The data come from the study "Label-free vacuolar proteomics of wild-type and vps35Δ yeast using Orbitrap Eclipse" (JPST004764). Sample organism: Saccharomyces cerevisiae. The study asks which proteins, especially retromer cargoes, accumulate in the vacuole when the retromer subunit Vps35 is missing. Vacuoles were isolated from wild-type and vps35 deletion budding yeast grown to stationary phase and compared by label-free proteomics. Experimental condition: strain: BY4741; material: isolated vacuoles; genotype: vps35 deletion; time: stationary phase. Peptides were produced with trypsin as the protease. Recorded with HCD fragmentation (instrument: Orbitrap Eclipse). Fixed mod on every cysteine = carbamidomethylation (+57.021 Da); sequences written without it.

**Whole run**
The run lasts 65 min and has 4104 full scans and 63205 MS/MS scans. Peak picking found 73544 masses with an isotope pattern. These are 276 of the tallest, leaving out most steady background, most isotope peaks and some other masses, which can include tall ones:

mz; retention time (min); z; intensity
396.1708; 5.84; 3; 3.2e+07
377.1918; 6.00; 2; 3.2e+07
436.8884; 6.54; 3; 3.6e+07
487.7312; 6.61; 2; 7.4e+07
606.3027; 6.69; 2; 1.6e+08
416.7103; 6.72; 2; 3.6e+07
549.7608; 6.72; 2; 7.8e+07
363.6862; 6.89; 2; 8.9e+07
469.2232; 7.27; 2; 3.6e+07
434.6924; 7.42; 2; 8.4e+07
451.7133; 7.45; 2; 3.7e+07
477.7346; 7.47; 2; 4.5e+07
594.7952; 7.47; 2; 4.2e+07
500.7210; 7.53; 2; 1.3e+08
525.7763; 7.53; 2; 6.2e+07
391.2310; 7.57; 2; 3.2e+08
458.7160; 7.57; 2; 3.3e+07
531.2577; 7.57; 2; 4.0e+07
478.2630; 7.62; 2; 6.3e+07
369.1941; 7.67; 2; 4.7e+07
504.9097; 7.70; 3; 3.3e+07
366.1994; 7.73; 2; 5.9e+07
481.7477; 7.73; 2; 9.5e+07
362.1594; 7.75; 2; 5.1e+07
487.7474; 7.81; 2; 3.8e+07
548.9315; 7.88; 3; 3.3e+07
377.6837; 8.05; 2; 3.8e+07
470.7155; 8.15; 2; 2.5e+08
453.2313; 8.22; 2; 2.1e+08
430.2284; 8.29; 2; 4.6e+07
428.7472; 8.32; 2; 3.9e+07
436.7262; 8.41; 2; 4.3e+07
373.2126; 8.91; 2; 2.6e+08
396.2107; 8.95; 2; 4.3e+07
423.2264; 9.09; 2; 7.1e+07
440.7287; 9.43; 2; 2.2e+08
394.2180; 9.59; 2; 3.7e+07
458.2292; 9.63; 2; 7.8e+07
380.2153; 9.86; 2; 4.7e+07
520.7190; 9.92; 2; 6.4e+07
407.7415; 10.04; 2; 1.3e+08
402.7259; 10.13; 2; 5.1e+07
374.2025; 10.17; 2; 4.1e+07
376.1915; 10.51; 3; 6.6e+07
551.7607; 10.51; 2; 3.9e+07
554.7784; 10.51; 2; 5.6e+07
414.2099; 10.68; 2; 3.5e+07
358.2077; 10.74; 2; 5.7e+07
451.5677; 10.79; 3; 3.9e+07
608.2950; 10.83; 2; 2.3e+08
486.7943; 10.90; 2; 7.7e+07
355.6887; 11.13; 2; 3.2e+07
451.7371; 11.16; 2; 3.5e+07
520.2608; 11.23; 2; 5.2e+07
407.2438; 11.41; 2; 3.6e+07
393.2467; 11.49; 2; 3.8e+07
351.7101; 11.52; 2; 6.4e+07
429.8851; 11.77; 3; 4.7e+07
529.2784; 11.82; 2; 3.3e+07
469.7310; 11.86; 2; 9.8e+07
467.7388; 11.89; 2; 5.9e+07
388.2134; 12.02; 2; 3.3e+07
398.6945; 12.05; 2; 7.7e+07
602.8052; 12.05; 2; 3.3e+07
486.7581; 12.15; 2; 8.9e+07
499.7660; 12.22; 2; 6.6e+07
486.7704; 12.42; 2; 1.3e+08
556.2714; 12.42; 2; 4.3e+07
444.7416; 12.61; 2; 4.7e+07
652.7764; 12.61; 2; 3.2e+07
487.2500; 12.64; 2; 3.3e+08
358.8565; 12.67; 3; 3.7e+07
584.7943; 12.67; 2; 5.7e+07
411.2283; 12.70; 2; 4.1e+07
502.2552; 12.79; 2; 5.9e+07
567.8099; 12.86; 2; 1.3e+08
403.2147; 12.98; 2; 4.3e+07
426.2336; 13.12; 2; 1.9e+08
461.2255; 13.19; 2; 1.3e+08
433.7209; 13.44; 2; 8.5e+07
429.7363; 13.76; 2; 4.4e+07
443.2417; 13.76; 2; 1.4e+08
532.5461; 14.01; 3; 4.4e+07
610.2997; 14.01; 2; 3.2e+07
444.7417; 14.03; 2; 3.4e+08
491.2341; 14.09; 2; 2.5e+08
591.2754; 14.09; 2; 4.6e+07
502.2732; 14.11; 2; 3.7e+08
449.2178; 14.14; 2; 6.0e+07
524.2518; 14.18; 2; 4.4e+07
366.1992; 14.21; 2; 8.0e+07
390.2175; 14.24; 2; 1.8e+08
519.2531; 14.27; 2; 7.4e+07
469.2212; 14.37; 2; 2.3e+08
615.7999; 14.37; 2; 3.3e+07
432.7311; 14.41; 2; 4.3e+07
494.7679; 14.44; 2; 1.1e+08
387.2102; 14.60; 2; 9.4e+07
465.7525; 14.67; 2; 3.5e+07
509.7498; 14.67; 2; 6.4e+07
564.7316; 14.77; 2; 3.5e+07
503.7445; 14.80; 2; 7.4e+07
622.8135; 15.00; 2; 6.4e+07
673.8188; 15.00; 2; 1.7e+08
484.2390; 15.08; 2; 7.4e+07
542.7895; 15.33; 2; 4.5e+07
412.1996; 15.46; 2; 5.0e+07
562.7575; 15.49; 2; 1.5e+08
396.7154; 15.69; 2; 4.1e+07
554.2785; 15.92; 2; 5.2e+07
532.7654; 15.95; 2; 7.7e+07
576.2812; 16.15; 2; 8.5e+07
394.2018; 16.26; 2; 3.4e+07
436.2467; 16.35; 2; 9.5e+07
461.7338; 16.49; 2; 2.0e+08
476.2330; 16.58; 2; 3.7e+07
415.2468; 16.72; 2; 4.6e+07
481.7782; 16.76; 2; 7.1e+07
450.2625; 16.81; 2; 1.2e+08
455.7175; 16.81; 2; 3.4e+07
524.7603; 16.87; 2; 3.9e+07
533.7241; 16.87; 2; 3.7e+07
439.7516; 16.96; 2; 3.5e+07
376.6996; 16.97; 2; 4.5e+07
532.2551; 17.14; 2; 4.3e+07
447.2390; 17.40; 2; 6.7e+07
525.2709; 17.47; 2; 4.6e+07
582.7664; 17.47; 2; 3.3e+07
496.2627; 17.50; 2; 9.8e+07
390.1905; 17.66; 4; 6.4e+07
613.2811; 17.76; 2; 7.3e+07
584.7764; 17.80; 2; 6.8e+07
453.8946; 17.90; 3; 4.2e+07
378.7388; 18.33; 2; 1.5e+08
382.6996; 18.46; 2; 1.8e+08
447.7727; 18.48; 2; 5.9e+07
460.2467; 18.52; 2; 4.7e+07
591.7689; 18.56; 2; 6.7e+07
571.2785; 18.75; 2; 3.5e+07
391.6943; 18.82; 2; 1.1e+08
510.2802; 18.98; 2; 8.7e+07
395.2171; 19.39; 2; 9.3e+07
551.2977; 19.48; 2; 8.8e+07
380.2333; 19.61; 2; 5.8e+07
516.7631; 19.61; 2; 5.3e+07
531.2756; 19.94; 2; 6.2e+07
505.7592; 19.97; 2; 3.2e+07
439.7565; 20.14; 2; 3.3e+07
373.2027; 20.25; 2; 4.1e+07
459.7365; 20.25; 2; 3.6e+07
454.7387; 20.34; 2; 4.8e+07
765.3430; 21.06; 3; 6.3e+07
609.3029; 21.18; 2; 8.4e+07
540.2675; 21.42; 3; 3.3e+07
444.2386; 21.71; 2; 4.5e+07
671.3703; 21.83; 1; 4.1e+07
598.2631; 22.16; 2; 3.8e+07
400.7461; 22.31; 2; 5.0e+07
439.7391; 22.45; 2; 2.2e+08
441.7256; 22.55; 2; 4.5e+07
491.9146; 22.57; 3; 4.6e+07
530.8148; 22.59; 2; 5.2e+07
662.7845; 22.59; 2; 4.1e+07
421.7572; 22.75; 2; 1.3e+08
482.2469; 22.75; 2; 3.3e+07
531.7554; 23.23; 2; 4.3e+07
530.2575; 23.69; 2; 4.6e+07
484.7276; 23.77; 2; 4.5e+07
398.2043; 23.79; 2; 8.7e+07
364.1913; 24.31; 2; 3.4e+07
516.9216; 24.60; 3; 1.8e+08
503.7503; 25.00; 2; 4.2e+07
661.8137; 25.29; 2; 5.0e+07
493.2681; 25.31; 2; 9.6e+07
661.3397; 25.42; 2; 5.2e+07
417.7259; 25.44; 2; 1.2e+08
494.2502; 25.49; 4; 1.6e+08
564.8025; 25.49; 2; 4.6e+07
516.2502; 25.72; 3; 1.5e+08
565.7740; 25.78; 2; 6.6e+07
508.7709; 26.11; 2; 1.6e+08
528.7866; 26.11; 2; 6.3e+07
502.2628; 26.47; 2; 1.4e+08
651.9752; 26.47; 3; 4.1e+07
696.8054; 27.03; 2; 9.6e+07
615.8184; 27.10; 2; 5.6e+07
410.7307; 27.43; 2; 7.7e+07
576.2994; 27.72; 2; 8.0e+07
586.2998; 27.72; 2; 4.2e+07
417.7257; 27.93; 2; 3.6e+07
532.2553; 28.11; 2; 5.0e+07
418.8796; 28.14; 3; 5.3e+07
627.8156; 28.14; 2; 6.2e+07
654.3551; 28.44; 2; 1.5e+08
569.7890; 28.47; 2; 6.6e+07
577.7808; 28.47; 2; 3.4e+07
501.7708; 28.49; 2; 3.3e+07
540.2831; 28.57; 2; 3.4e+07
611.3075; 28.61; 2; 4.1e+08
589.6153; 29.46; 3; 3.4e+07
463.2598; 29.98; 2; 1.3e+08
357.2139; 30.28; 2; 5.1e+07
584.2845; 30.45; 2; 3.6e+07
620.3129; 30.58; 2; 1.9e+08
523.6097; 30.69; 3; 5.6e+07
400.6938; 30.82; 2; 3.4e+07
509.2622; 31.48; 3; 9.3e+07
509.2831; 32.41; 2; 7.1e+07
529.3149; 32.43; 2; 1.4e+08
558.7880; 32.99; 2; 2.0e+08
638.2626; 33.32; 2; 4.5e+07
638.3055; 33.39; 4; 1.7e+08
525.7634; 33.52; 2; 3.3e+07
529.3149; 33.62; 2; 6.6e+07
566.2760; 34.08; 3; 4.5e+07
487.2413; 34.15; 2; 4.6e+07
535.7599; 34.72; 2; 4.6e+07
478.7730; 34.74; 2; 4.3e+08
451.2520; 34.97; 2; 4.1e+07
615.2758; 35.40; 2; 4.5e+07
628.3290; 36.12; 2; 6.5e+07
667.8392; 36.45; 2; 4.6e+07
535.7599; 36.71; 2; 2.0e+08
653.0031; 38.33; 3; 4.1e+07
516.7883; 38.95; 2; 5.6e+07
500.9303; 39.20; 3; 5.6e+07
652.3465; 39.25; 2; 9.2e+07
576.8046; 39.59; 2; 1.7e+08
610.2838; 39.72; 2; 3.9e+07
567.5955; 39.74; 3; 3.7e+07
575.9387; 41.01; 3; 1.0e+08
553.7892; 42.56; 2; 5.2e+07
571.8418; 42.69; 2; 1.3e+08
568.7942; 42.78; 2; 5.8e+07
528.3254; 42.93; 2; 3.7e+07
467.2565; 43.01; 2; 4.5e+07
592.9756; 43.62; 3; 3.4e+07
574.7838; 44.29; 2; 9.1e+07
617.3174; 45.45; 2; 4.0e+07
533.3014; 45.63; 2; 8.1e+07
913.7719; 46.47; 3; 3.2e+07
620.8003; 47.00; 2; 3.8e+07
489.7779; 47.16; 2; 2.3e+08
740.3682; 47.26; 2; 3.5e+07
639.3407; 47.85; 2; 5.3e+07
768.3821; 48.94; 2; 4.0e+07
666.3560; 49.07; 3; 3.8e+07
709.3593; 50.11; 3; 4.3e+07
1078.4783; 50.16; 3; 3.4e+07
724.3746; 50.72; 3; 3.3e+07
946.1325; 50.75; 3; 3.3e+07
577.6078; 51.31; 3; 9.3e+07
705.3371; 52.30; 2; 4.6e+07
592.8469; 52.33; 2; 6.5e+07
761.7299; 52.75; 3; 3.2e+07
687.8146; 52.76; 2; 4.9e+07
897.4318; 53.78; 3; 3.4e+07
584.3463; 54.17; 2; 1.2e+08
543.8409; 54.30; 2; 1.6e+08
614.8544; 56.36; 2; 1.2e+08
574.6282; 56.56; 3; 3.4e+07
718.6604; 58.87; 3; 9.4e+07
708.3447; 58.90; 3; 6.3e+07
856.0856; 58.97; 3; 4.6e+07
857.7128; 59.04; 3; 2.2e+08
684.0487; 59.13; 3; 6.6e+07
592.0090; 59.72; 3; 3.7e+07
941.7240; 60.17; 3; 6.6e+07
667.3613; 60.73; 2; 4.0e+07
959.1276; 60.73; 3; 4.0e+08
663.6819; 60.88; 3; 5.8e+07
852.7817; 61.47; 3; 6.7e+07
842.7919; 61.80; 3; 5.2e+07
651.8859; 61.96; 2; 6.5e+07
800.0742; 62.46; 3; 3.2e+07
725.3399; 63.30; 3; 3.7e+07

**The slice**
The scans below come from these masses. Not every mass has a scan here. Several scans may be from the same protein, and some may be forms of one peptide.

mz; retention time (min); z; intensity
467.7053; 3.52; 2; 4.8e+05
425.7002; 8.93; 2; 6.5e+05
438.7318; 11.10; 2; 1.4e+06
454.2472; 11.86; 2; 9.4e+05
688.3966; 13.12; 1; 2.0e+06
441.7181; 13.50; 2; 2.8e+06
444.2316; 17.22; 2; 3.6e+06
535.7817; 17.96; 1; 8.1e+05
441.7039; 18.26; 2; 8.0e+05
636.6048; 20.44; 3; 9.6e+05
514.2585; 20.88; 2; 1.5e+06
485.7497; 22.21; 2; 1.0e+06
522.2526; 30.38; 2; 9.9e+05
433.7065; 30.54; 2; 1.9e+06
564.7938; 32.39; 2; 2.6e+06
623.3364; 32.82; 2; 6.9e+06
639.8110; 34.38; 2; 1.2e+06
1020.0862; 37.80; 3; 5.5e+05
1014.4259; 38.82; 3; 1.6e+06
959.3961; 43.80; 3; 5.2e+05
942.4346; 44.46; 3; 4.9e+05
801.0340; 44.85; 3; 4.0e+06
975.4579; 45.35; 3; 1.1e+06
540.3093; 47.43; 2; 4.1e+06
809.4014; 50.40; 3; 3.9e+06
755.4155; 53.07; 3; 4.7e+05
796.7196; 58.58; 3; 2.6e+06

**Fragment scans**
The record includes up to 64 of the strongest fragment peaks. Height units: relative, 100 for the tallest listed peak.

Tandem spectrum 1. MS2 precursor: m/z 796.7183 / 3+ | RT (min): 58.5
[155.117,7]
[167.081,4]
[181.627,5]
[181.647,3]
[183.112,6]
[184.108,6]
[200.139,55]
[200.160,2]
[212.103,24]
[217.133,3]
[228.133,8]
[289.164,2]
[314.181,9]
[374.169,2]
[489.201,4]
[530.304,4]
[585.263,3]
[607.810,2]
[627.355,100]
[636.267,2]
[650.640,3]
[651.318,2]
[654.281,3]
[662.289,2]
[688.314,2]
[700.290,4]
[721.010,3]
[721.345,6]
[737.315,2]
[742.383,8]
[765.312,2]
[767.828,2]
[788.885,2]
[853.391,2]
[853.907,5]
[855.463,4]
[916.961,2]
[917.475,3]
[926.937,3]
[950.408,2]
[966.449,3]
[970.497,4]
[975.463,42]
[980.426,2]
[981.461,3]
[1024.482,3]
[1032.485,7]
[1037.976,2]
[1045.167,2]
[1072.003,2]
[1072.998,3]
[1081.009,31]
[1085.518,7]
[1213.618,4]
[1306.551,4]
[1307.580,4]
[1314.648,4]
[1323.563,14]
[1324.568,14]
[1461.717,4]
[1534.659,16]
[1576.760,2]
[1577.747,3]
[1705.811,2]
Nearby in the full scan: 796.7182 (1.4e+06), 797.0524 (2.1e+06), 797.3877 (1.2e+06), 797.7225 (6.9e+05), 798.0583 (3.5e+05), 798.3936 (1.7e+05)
Ion assignments:
627.355,y6
200.139,a2
975.463,y17^2
1081.009,y19^2
212.103,internal PN
314.181,y6^2
742.383,y7
228.133,b2
1085.518,y10
1032.485,y18^2
721.345,y19^3+i
184.108,internal PN-28
700.290,internal PNPFED
1213.618,y11
1314.648,y12
855.463,y8
970.497,y9
1461.717,y13
530.304,y5
585.263,internal PNPFE
926.937,y16^2
966.449,y17-18^2
721.010,y19^3
1705.811,y15
1576.760,y14
636.267,internal PFEDF
788.885,y14^2
853.391,y15^2
737.315,internal PFEDFT
289.164,y2
1072.003,y19-18^2
374.169,internal PFE
Rank 1: NIPNPFEDFTKDDIDPGAINR
Posterior probability: 99%
Other possibilities: none found
From: Phospholipid-transporting ATPase DNF1 (DNF1, P32660)

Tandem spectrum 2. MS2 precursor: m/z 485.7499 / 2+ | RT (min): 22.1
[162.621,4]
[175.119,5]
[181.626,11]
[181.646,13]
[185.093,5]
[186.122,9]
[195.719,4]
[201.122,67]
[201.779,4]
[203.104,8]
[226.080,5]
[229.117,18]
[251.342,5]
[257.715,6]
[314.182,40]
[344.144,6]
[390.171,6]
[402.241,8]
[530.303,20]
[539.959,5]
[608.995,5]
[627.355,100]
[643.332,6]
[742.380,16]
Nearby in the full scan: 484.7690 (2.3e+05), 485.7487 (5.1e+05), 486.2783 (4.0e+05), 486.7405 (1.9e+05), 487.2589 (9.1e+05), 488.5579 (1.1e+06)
Compared with scan 1, this peptide measures about 1417.65 Da lighter. Recurring here: scan 1's y5, y6, y6^2 and y7.
Ion assignments:
627.355,y6
201.122,a2
314.182,y6^2
530.303,y5
229.117,b2
742.380,y7
402.241,y3
344.144,b3
175.119,y1
Rank 1: DIDPGAINR
Posterior probability: 99%
Other possibilities: none found
From: Phospholipid-transporting ATPase DNF1 (DNF1, P32660)

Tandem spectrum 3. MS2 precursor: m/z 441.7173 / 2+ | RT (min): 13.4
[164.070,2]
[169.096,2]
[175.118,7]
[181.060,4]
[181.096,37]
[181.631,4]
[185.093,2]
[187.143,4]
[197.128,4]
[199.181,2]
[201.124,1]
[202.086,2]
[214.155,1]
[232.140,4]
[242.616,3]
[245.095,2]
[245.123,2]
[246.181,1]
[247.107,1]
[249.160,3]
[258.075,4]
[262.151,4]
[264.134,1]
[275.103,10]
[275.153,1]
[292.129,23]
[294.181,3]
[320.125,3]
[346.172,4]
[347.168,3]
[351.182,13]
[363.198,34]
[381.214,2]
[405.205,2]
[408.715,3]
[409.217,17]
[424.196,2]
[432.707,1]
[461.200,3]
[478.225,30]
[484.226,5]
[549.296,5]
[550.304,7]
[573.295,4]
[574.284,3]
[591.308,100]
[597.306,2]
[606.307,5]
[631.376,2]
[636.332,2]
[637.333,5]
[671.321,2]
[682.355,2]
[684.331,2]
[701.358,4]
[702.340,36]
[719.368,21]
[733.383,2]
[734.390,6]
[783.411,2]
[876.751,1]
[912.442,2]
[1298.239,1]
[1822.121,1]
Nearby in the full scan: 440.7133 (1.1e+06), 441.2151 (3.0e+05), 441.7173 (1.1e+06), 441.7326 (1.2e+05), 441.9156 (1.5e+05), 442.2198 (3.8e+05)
Ion assignments:
591.308,y5
702.340,y6-17
363.198,y3
478.225,y4
292.129,b2
719.368,y6
351.182,y6-18^2
275.103,b2-17
175.118,y1
262.151,y2
573.295,y5-18
346.172,y3-17
701.358,y6-18
574.284,y5-17
461.200,y4-17
245.123,y2-17
264.134,a2
Rank 1: YQLDTSR
Posterior probability: 99%
Other possibilities: none found
From: Protein disulfide isomerase MPD2 (MPD2, Q99316)

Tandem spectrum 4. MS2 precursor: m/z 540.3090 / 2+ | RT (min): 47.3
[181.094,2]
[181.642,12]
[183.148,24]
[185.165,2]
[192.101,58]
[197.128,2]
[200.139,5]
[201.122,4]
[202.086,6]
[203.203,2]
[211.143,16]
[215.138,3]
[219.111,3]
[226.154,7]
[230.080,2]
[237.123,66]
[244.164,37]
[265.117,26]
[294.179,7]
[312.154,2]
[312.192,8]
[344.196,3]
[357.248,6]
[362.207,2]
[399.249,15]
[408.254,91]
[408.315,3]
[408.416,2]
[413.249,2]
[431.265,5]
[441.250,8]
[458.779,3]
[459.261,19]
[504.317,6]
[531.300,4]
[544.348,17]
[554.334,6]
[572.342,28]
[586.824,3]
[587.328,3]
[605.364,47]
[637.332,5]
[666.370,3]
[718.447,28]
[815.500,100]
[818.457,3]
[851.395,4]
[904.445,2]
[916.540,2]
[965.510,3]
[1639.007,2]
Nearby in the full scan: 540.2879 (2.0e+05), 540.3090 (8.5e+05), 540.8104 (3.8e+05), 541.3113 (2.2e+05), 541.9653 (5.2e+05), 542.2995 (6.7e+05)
Ion assignments:
815.500,y7
408.254,y7^2
237.123,a2
605.364,y5
244.164,y2
718.447,y6
572.342,internal PLTFL
265.117,b2
183.148,internal PL-28
459.261,internal PLTF
211.143,internal PL
399.249,y7-18^2
312.192,internal TPL
294.179,y5-18^2
226.154,y2-18
357.248,y3
504.317,y4
531.300,prec-18^2
344.196,internal LTF-18
215.138,internal LT
458.779,y8^2
362.207,internal LTF
916.540,y8
197.128,internal LT-18
Rank 1: YTPLTFLPK
Posterior probability: 99%
Other possibilities: none found
From: Phospholipid-transporting ATPase DNF1 (DNF1, P32660)

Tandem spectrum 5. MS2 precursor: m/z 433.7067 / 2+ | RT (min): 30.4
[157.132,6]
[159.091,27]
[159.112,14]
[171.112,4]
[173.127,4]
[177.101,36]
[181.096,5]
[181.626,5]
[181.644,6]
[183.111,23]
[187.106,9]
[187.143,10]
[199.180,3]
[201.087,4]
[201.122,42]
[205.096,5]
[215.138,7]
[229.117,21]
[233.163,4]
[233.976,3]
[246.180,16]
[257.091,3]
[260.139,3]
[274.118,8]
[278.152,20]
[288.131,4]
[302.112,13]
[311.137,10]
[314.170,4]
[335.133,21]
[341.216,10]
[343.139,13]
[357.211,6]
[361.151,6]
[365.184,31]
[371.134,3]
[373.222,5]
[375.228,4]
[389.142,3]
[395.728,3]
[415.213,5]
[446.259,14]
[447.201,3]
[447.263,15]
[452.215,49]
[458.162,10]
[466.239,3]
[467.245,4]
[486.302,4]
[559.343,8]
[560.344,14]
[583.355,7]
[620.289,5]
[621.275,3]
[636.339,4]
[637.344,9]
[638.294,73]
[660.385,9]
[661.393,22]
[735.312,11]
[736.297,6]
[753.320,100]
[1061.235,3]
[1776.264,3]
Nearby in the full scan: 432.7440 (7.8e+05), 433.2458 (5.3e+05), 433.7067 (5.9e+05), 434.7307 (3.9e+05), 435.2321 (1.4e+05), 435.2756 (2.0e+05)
Ion assignments:
753.320,y6
638.294,y5
452.215,y4
201.122,a2
365.184,y3
159.091,immonium W
229.117,b2
278.152,y2
302.112,internal DW
343.139,internal WSS-18
735.312,y6-18
311.137,y5-17^2
274.118,internal WS
736.297,y6-17
361.151,internal WSS
620.289,y5-18
371.134,internal DWS-18
389.142,internal DWS
260.139,y2-18
Rank 1: LDWSSMK
Posterior probability: 99%
Other possibilities: none found
From: Protein disulfide isomerase MPD2 (MPD2, Q99316)

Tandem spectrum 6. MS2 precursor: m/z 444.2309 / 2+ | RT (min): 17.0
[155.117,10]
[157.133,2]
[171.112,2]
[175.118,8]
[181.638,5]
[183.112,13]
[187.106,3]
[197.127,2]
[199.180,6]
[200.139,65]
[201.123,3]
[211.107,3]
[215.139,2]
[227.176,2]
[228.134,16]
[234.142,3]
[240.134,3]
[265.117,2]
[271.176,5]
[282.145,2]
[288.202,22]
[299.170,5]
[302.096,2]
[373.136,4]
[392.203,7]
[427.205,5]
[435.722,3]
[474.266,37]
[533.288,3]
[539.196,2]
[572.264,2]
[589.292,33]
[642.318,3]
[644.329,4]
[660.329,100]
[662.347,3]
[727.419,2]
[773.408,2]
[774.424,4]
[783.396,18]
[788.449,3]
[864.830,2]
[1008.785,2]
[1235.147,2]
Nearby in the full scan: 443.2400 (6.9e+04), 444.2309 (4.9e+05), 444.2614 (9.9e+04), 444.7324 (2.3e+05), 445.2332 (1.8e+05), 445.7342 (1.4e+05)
Ion assignments:
660.329,y6
200.139,a2
474.266,y4
589.292,y5
288.202,y2
228.134,b2
175.118,y1
299.170,b3
271.176,a3
373.136,internal ADGE
642.318,y6-18
211.107,b2-17
435.722,prec-17^2
282.145,b3-17
773.408,y7
572.264,y5-17
302.096,internal DGE
Rank 1: NLADGEIR
Posterior probability: 99%
Other possibilities: none found
From: Phospholipid-transporting ATPase DNF1 (DNF1, P32660)

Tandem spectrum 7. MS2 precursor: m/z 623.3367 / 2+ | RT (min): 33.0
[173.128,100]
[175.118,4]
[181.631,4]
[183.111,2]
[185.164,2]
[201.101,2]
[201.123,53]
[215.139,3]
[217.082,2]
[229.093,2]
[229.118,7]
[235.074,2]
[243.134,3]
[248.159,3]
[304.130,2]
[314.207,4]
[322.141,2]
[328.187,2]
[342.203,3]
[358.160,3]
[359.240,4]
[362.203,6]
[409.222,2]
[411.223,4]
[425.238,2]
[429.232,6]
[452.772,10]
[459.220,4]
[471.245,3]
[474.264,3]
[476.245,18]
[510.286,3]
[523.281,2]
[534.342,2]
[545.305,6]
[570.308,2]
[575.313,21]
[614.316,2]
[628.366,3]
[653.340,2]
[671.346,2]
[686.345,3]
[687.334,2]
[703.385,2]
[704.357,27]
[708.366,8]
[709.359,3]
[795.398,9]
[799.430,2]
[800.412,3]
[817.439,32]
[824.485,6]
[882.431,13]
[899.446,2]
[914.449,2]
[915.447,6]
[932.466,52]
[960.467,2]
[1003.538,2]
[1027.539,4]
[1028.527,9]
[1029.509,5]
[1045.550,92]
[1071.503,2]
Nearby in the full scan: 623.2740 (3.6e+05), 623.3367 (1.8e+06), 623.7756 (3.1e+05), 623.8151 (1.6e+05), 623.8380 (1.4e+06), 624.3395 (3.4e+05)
Ion assignments:
173.128,a2
1045.550,y9
201.123,b2
932.466,y8
817.439,y7
704.357,y6
575.313,y5
476.245,y4
1028.527,y9-17
229.118,internal LD
429.232,b4
362.203,y3
915.447,y8-17
459.220,y4-17
1027.539,y9-18
411.223,b4-18
314.207,b3
358.160,internal DLE
248.159,y2
342.203,internal LDL
243.134,internal LE
471.245,internal LDLE
686.345,y6-18
215.139,internal LE-28
800.412,y7-17
409.222,y7^2
914.449,y8-18
183.111,b2-18
687.334,y6-17
328.187,internal VLD
523.281,y9^2
229.093,internal NN
799.430,y7-18
Rank 1: TVLDLEVNNTK
Posterior probability: 99%
Other possibilities: none found
From: Phospholipid-transporting ATPase DNF1 (DNF1, P32660)

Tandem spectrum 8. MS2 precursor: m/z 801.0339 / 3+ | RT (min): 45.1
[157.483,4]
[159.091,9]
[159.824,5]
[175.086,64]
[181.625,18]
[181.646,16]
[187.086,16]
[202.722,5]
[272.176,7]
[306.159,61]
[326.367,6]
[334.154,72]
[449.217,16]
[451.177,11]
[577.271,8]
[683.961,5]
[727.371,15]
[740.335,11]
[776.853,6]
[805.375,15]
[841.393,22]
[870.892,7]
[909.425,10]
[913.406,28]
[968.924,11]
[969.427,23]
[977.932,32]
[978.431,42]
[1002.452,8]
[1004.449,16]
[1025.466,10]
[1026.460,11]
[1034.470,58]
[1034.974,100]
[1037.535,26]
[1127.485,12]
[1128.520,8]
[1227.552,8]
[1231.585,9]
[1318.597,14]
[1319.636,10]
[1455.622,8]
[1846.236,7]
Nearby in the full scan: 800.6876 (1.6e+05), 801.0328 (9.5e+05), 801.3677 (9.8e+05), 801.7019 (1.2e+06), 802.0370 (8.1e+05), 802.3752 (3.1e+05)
Ion assignments:
1034.974,y18^2+i
334.154,b2
306.159,a2
1034.470,y18^2
978.431,y17^2+i
977.932,y17^2
913.406,y16^2
969.427,y17-17^2
841.393,y7
449.217,y4
1004.449,y8
805.375,y14^2
1318.597,y11
740.335,y6
968.924,y17-18^2
1025.466,y18-18^2
159.091,immonium W
1231.585,y10
577.271,y5
776.853,y13^2
Rank 1: FWIESEGPHSNLYTYQGNMK
Posterior probability: 99%
Other possibilities: none found
From: Phospholipid-transporting ATPase DNF1 (DNF1, P32660)

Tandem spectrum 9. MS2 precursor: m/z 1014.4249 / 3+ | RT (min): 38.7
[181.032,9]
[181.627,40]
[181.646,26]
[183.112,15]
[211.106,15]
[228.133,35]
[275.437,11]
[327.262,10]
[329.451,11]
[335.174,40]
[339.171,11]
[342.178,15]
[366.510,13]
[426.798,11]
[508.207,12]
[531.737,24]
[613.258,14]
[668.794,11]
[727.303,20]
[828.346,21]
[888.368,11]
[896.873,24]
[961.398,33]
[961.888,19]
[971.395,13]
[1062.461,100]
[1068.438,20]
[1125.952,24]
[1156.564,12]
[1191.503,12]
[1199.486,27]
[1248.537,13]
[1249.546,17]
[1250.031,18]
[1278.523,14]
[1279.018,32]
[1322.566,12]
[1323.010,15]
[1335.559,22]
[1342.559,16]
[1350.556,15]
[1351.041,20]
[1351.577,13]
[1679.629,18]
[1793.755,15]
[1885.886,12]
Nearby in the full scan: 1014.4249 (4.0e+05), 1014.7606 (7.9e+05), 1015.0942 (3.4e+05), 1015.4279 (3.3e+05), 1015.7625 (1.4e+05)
Ion assignments:
1062.461,y9
335.174,y3
228.133,b2
961.398,y17^2
1279.018,y23^2+i
1199.486,y21^2
531.737,y9^2
896.873,y16^2
1125.952,y20^2
1335.559,y12
828.346,y7
1068.438,y19^2
727.303,y6
1679.629,y15
1250.031,y22^2
1249.546,b12
342.178,b3
1793.755,b17
211.106,b2-17
1350.556,y25^2
613.258,y5
1278.523,y23^2
1248.537,y11
1191.503,y10
888.368,b9-18
Rank 1: LNNGSGTFDDVELDNDSGEPHTNYDGMK
Posterior probability: 99%
Other possibilities: none found
From: Phospholipid-transporting ATPase DNF1 (DNF1, P32660)

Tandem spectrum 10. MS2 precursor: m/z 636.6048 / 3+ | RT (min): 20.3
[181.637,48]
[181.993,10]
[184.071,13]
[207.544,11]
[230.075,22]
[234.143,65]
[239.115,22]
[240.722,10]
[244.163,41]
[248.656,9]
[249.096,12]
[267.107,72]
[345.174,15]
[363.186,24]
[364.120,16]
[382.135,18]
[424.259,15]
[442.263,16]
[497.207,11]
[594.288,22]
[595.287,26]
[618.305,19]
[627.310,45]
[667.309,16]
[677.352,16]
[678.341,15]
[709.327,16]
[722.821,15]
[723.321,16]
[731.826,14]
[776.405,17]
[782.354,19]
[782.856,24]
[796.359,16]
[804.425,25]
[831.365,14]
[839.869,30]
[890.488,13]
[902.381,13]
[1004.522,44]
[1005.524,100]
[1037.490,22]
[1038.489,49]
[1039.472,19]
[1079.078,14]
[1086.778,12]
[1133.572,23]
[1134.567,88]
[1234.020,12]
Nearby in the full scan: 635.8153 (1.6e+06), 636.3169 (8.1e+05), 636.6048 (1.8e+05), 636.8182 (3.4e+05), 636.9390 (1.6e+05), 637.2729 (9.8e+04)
Ion assignments:
1038.489,y9-17
244.163,y2
839.869,y14^2
804.425,y7
782.856,y13^2+i
230.075,b2
1037.490,y9-18
782.354,y13^2
723.321,y12-17^2
667.309,y11^2
442.263,y4
424.259,y4-18
722.821,y12-18^2
831.365,y14-17^2
731.826,y12^2
Rank 1: NDDTEYDNHSFQPTPK
Posterior probability: 90%
Other possibilities: none found
From: Phospholipid-transporting ATPase DNF1 (DNF1, P32660)

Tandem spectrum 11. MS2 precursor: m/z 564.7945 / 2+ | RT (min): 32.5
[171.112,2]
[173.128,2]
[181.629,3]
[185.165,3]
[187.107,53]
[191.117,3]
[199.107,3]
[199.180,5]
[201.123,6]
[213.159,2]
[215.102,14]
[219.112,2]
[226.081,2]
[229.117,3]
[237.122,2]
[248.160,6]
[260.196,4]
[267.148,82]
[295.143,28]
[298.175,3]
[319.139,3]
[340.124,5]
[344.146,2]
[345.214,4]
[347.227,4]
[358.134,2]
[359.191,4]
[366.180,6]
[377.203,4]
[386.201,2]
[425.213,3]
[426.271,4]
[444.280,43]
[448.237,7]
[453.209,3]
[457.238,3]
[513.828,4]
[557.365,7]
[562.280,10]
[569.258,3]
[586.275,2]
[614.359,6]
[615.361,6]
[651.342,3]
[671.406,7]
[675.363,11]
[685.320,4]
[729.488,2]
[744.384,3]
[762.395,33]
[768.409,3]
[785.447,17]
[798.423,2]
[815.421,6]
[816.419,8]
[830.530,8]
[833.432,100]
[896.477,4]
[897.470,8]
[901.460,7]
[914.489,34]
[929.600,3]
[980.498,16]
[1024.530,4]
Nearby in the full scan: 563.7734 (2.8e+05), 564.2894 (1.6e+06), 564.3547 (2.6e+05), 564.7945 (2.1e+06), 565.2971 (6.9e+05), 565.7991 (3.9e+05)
Ion assignments:
187.107,a2
444.280,y4
914.489,y8
785.447,y7
215.102,b2
897.470,y8-17
671.406,y6
557.365,y5
340.124,internal ENN-18
896.477,y8-18
426.271,y4-18
260.196,y2
685.320,b6
347.227,y3
298.175,internal LPS
344.146,b3
358.134,internal ENN
Rank 1: DVENNLPSLK
Posterior probability: 98%
Other possibilities: none found
From: Uncharacterized protein YER121W (YER121W, P40076)
Probable second peptide in the scan: FFASLNAETK (2+), giving y2 248.160, b2 295.143, b3 366.180, y3 377.203, y4 448.237, b4 453.209, y5 562.280, y6 675.363, y7 762.395, y8 833.432, y9 980.498

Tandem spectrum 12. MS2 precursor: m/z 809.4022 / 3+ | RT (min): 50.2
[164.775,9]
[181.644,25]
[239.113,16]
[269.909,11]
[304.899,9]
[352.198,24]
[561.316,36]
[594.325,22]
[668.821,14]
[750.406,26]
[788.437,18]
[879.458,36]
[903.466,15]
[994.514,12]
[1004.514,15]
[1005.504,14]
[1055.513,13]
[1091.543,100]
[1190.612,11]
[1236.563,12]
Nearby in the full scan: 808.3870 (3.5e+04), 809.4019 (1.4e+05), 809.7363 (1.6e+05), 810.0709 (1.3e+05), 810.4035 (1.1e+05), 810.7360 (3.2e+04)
Ion assignments:
1091.543,y9
561.316,y4
879.458,b8
750.406,b7
352.198,b3
594.325,b5
788.437,y6
239.113,b2
903.466,y7
1004.514,y8
1190.612,y10
Rank 1: THILEGVENENVSTDNISLWR
Posterior probability: 99%
Other possibilities: none found
From: Phospholipid-transporting ATPase DNF1 (DNF1, P32660)

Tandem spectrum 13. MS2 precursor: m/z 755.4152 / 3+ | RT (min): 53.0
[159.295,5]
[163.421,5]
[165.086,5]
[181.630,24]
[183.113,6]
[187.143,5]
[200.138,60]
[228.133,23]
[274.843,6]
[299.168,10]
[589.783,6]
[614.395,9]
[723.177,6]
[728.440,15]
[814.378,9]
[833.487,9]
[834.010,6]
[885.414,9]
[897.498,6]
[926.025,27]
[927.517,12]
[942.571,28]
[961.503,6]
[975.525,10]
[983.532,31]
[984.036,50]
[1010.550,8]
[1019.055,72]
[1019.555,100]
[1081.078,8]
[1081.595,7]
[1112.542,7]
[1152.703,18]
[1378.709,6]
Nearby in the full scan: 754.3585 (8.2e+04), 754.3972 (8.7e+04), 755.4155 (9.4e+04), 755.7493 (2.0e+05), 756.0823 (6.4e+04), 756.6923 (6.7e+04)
Ion assignments:
1019.555,y18^2+i
1019.055,y18^2
200.138,a2
984.036,y17^2+i
983.532,y17^2
942.571,y8
926.025,y16^2
228.133,b2
1152.703,y10
728.440,y6
299.168,b3
614.395,y5
1010.550,y18-17^2
1112.542,b10
897.498,y15^2
Rank 1: NLADGEIRNEPITINNVLLR
Posterior probability: 90%
Other possibilities: none found
From: Phospholipid-transporting ATPase DNF1 (DNF1, P32660)

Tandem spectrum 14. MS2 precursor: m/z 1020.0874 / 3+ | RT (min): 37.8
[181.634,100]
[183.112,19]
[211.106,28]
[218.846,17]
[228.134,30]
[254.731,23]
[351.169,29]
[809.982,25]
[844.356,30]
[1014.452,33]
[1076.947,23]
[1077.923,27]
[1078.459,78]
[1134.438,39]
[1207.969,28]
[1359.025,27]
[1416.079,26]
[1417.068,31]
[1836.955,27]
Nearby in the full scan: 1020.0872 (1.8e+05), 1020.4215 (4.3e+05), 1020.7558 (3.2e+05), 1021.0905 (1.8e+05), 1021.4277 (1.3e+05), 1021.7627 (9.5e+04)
Compared with scan 9, this peptide measures about 16.99 Da heavier. The peaks in common include that scan's b2. Shifted by that mass, divided by the ion's charge: scan 9's y19^2 to 1076.947, y20^2 to 1134.438, y21^2 to 1207.969, y25^2 to 1359.025.
Ion assignments:
1078.459,y9
1134.438,y20^2
228.134,b2
844.356,y7
351.169,y3
1207.969,y21^2
211.106,b2-17
1359.025,y25^2
1416.079,y26^2
1076.947,y19^2
Rank 1: LNNGSGTFDDVELDN(deam)DSGEPHTNYDGM(ox)K
Posterior probability: 70%
Other possibilities: LNN(deam)GSGTFDDVELDNDSGEPHTNYDGM(ox)K (confidence 5%); none of these (confidence 25%)
From: Phospholipid-transporting ATPase DNF1 (DNF1, P32660), if the peptide is right

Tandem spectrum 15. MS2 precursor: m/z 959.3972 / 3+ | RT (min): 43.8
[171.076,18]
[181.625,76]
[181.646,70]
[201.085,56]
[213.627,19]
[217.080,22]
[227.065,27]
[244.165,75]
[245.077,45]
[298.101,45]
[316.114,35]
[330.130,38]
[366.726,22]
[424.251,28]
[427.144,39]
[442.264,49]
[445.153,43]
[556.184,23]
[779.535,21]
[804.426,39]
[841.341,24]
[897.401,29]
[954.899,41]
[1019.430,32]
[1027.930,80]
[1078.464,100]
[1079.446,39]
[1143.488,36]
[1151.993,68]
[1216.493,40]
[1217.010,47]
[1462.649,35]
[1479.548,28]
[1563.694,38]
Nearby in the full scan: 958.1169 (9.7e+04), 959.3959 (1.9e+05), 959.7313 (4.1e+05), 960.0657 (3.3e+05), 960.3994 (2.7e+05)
Against scan 10, this peptide measures about 968.38 Da heavier. Recurring here: that scan's y2, y4 and y7.
Ion assignments:
1078.464,y18^2
1027.930,y17^2
244.165,y2
1151.993,y19^2
201.085,internal AE
442.264,y4
245.077,b2
298.101,b3-18
445.153,b4
804.426,y7
427.144,b4-18
330.130,internal AEE
1563.694,y13
1143.488,y19-17^2
1462.649,y12
316.114,b3
1019.430,y17-17^2
897.401,y15^2
424.251,y4-18
227.065,b2-18
556.184,b5-18
217.080,a2
Rank 1: EDAEEFTFNDDTEYDNHSFQPTPK
Posterior probability: 99%
Other possibilities: none found
From: Phospholipid-transporting ATPase DNF1 (DNF1, P32660)

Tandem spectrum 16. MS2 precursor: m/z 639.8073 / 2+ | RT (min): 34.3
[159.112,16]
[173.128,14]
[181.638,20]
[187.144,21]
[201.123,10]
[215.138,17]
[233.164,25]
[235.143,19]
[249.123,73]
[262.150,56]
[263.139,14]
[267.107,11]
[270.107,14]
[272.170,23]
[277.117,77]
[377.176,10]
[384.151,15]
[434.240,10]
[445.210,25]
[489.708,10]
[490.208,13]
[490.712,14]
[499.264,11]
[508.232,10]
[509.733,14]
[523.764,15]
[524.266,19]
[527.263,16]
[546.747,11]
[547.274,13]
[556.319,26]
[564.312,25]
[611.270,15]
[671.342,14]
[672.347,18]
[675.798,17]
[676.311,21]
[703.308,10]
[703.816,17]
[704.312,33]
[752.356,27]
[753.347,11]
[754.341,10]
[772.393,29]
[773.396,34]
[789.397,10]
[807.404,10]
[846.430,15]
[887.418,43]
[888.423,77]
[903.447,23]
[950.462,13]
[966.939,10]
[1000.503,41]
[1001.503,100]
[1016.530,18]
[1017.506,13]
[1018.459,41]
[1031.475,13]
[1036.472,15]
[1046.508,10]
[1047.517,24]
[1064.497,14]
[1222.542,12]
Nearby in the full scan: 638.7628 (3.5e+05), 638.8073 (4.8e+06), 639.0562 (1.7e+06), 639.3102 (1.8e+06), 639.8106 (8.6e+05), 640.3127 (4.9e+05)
Ion assignments:
262.150,y2
1018.459,y8
752.356,y6
233.164,a2
445.210,y7^2
527.263,b4
509.733,y8^2
499.264,a4
377.176,y3
Rank 1: FIEHIFDDSR
Posterior probability: 90%
Other possibilities: none found
From: Protein disulfide isomerase MPD2 (MPD2, Q99316)

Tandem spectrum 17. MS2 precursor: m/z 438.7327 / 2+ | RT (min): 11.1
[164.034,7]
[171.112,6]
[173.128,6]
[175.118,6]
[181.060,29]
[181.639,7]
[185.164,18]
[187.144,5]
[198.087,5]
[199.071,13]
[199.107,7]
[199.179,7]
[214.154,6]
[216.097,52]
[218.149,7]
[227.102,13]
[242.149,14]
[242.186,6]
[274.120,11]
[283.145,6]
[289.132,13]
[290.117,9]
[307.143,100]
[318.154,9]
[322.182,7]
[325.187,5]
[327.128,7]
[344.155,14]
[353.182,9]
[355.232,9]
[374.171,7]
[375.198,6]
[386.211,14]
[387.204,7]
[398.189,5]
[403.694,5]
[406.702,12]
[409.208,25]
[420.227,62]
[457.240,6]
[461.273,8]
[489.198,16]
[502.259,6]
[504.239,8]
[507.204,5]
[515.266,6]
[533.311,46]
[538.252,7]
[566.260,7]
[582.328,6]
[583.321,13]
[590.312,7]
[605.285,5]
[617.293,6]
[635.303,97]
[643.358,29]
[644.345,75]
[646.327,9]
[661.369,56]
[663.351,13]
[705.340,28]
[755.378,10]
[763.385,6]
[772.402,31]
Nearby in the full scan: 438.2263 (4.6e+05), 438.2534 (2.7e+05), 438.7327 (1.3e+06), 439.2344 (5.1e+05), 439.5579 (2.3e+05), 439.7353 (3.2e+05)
Ion assignments:
307.143,y2
644.345,y5-17
420.227,y3
661.369,y5
216.097,b2
533.311,y4
772.402,y6-17
344.155,b3
242.149,internal QL
199.071,b2-17
289.132,y2-18
274.120,internal LC
290.117,y2-17
355.232,internal QLL
387.204,internal LLC
327.128,b3-17
457.240,b4
214.154,internal QL-28
515.266,internal QLLC
198.087,b2-18
Rank 1: SQQLLCK
Posterior probability: 95%
Other possibilities: none found
From: Protein disulfide isomerase MPD2 (MPD2, Q99316)

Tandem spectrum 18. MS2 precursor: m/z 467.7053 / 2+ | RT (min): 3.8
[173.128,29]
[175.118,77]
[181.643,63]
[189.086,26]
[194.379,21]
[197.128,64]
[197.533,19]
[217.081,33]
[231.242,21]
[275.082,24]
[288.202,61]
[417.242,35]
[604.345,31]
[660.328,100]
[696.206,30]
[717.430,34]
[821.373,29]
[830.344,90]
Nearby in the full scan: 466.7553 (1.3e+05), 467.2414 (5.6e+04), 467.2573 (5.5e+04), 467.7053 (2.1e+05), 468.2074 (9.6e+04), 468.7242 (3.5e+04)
Ion assignments:
660.328,y5
175.118,y1
288.202,y2
417.242,y3
275.082,b2
Rank 1: NCNEELR
Posterior probability: 98%
Other possibilities: none found
From: Protein disulfide isomerase MPD2 (MPD2, Q99316)

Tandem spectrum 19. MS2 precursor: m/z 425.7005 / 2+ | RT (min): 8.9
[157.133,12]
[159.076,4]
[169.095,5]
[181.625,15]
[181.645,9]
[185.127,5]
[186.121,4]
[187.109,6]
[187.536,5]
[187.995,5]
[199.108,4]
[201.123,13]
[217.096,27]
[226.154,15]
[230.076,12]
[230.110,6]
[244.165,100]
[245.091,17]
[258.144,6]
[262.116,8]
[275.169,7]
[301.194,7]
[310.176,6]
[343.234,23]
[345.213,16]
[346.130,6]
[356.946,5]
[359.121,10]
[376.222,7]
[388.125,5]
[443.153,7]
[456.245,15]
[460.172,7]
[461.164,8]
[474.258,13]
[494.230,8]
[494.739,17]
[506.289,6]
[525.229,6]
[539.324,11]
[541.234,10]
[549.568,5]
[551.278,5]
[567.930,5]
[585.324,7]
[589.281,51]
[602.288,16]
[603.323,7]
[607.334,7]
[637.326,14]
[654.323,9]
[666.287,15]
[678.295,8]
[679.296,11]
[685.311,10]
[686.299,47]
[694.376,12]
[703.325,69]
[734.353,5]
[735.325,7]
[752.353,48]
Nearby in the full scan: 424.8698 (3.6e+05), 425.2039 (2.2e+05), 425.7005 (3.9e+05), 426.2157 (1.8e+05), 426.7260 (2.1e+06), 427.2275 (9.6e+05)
Ion assignments:
244.165,y2
703.325,y6
589.281,y5
686.299,y6-17
245.091,b2-17
345.213,y3
456.245,y4-18
226.154,y2-18
474.258,y4
230.076,internal ND
685.311,y6-18
359.121,internal NDE
262.116,b2
199.108,internal TP
Rank 1: FNDETPK
Posterior probability: 99%
Other possibilities: none found
From: Phospholipid-transporting ATPase DNF1 (DNF1, P32660)

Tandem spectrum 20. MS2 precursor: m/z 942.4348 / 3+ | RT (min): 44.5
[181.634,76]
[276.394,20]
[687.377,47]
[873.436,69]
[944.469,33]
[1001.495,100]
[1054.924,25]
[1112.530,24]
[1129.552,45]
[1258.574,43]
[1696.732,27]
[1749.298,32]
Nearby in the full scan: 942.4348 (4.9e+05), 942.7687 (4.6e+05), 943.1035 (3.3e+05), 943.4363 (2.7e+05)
Ion assignments:
1001.495,y10
873.436,y8
687.377,y6
1129.552,y11
944.469,y9
1696.732,b15
1112.530,y11-17
Rank 1: SADYGRPSLDYDNLEQGAGEANIVDR
Posterior probability: 60%
Other possibilities: none of these (confidence 40%)
From: Phospholipid-transporting ATPase DNF1 (DNF1, P32660), if the peptide is right

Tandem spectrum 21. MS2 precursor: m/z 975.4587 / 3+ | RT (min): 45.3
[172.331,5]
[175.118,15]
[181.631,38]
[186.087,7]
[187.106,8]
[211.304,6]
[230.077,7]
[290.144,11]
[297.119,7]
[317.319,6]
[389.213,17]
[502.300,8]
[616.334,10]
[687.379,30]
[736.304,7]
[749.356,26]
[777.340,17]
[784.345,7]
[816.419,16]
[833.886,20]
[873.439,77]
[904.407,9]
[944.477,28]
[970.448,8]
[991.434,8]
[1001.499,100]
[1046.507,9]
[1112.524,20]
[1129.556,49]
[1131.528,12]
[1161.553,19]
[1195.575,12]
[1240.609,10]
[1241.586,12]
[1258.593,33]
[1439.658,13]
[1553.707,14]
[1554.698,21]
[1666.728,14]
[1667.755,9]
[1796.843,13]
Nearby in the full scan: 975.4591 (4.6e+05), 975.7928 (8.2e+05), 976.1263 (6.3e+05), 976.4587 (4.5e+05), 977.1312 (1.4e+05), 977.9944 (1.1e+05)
Ion assignments:
1001.499,y10
873.439,y8
1129.556,y11
1258.593,y12
687.379,y6
944.477,y9
749.356,b7
1554.698,b14+i
1112.524,y11-17
833.886,b15^2
1161.553,b11
389.213,y3
777.340,b14^2
816.419,y7
175.118,y1
1553.707,b14
1439.658,b13
1241.586,y12-17
290.144,y2
1240.609,y12-18
616.334,y5
1046.507,b10
502.300,y4
187.106,b2
230.077,internal DN
186.087,internal QG
Rank 1: VSADYGRPSLDYDNLEQGAGEANIVDR
Posterior probability: 99%
Other possibilities: none found
From: Phospholipid-transporting ATPase DNF1 (DNF1, P32660)

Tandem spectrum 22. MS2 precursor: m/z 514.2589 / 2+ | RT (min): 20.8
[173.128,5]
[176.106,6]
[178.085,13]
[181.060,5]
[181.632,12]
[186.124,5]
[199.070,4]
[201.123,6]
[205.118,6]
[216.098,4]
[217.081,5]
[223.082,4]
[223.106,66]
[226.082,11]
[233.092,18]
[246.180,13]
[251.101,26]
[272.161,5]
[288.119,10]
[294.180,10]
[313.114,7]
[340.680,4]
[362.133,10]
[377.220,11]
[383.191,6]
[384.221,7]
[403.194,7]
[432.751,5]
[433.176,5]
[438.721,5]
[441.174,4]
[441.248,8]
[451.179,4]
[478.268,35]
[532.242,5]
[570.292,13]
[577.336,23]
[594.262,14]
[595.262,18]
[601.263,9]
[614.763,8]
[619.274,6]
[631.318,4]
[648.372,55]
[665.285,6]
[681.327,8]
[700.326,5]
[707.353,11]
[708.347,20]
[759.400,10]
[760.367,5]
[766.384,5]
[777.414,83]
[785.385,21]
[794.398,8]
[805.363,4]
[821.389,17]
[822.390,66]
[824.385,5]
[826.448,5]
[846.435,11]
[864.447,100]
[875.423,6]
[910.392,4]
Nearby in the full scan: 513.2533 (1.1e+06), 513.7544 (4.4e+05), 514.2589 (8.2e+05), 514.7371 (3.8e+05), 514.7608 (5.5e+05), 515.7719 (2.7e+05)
Ion assignments:
864.447,y8
777.414,y7
223.106,a2
648.372,y6
478.268,y4
251.101,b2
577.336,y5
233.092,b2-18
246.180,y2
846.435,y8-18
377.220,y3
362.133,b3-18
288.119,internal SEA
759.400,y7-18
201.123,internal VT
217.081,internal SE
532.242,b5-18
173.128,internal VT-28
272.161,internal AVT
199.070,internal SE-18
451.179,b4
Rank 1: YSEAVTMVK
Posterior probability: 99%
Other possibilities: none found
From: Protein disulfide isomerase MPD2 (MPD2, Q99316)

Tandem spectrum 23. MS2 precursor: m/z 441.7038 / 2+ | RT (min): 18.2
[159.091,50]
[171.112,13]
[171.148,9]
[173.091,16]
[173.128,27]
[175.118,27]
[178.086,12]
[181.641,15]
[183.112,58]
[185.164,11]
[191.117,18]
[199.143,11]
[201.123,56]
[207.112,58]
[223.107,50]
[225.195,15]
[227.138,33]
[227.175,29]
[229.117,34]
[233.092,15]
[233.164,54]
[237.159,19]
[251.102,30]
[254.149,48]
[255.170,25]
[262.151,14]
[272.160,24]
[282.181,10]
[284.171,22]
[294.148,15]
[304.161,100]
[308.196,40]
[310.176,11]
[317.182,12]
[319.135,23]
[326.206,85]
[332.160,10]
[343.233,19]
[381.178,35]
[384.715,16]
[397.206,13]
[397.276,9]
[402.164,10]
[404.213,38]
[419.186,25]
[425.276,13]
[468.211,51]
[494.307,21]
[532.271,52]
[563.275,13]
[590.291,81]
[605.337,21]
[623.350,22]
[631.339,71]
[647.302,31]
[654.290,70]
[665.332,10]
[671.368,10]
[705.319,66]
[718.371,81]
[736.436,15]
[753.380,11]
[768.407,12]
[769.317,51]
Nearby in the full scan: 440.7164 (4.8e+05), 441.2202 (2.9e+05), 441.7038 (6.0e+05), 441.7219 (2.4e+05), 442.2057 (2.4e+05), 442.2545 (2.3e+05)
Compared with scan 5, this peptide measures about 15.99 Da heavier. Shared peaks include that scan's b2. Moved by the same mass: that scan's y2 to 294.148, y3 to 381.178, y4 to 468.211, y5 to 654.290, y6 to 769.317.
Ion assignments:
590.291,y5-64
654.290,y5
705.319,y6-64
201.123,a2
769.317,y6
468.211,y4
159.091,immonium W
404.213,y4-64
381.178,y3
229.117,b2
319.135,y5-17^2
294.148,y2
317.182,y3-64
Rank 1: LDWSSM(ox)K
Posterior probability: 99%
Other possibilities: none found
From: Protein disulfide isomerase MPD2 (MPD2, Q99316)

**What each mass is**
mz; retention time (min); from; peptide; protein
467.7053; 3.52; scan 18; NCNEELR; MPD2
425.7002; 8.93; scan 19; FNDETPK; DNF1
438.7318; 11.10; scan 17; SQQLLCK; MPD2
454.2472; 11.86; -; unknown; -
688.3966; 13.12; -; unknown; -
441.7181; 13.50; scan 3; YQLDTSR; MPD2
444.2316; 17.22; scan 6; NLADGEIR; DNF1
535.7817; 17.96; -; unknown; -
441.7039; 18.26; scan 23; LDWSSM(ox)K; MPD2
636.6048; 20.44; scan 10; NDDTEYDNHSFQPTPK; DNF1
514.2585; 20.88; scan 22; YSEAVTMVK; MPD2
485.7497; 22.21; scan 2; DIDPGAINR; DNF1
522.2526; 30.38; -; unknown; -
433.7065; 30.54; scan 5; LDWSSMK; MPD2
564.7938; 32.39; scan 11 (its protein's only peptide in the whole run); DVENNLPSLK; YER121W (rests on one peptide)
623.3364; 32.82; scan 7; TVLDLEVNNTK; DNF1
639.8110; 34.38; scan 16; FIEHIFDDSR; MPD2
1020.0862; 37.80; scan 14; LNNGSGTFDDVELDN(deam)DSGEPHTNYDGM(ox)K (uncertain); DNF1, if the peptide is right
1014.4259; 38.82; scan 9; LNNGSGTFDDVELDNDSGEPHTNYDGMK; DNF1
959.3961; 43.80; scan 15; EDAEEFTFNDDTEYDNHSFQPTPK; DNF1
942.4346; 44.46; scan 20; SADYGRPSLDYDNLEQGAGEANIVDR (uncertain); DNF1, if the peptide is right
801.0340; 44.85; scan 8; FWIESEGPHSNLYTYQGNMK; DNF1
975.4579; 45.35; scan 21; VSADYGRPSLDYDNLEQGAGEANIVDR; DNF1
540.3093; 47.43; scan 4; YTPLTFLPK; DNF1
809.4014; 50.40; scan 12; THILEGVENENVSTDNISLWR; DNF1
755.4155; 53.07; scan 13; NLADGEIRNEPITINNVLLR; DNF1
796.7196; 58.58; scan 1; NIPNPFEDFTKDDIDPGAINR; DNF1

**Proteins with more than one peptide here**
- Scans 1, 2, 4, 6, 7, 8, 9, 10, 12, 13, 15, 19 and 21: 13 peptides of Phospholipid-transporting ATPase DNF1 (DNF1, P32660). These scans cover residues 54-60, 64-115, 143-163, 201-209, 266-297, 357-383, 467-486 and 489-508 of its 1571 residues. Scans 14 and 20 may belong here too.
- Scans 3, 5, 16, 17, 18, 22 and 23: 6 peptides of Protein disulfide isomerase MPD2 (MPD2, Q99316). These scans cover residues 23-31, 123-129, 147-153 and 182-205 of its 277 residues.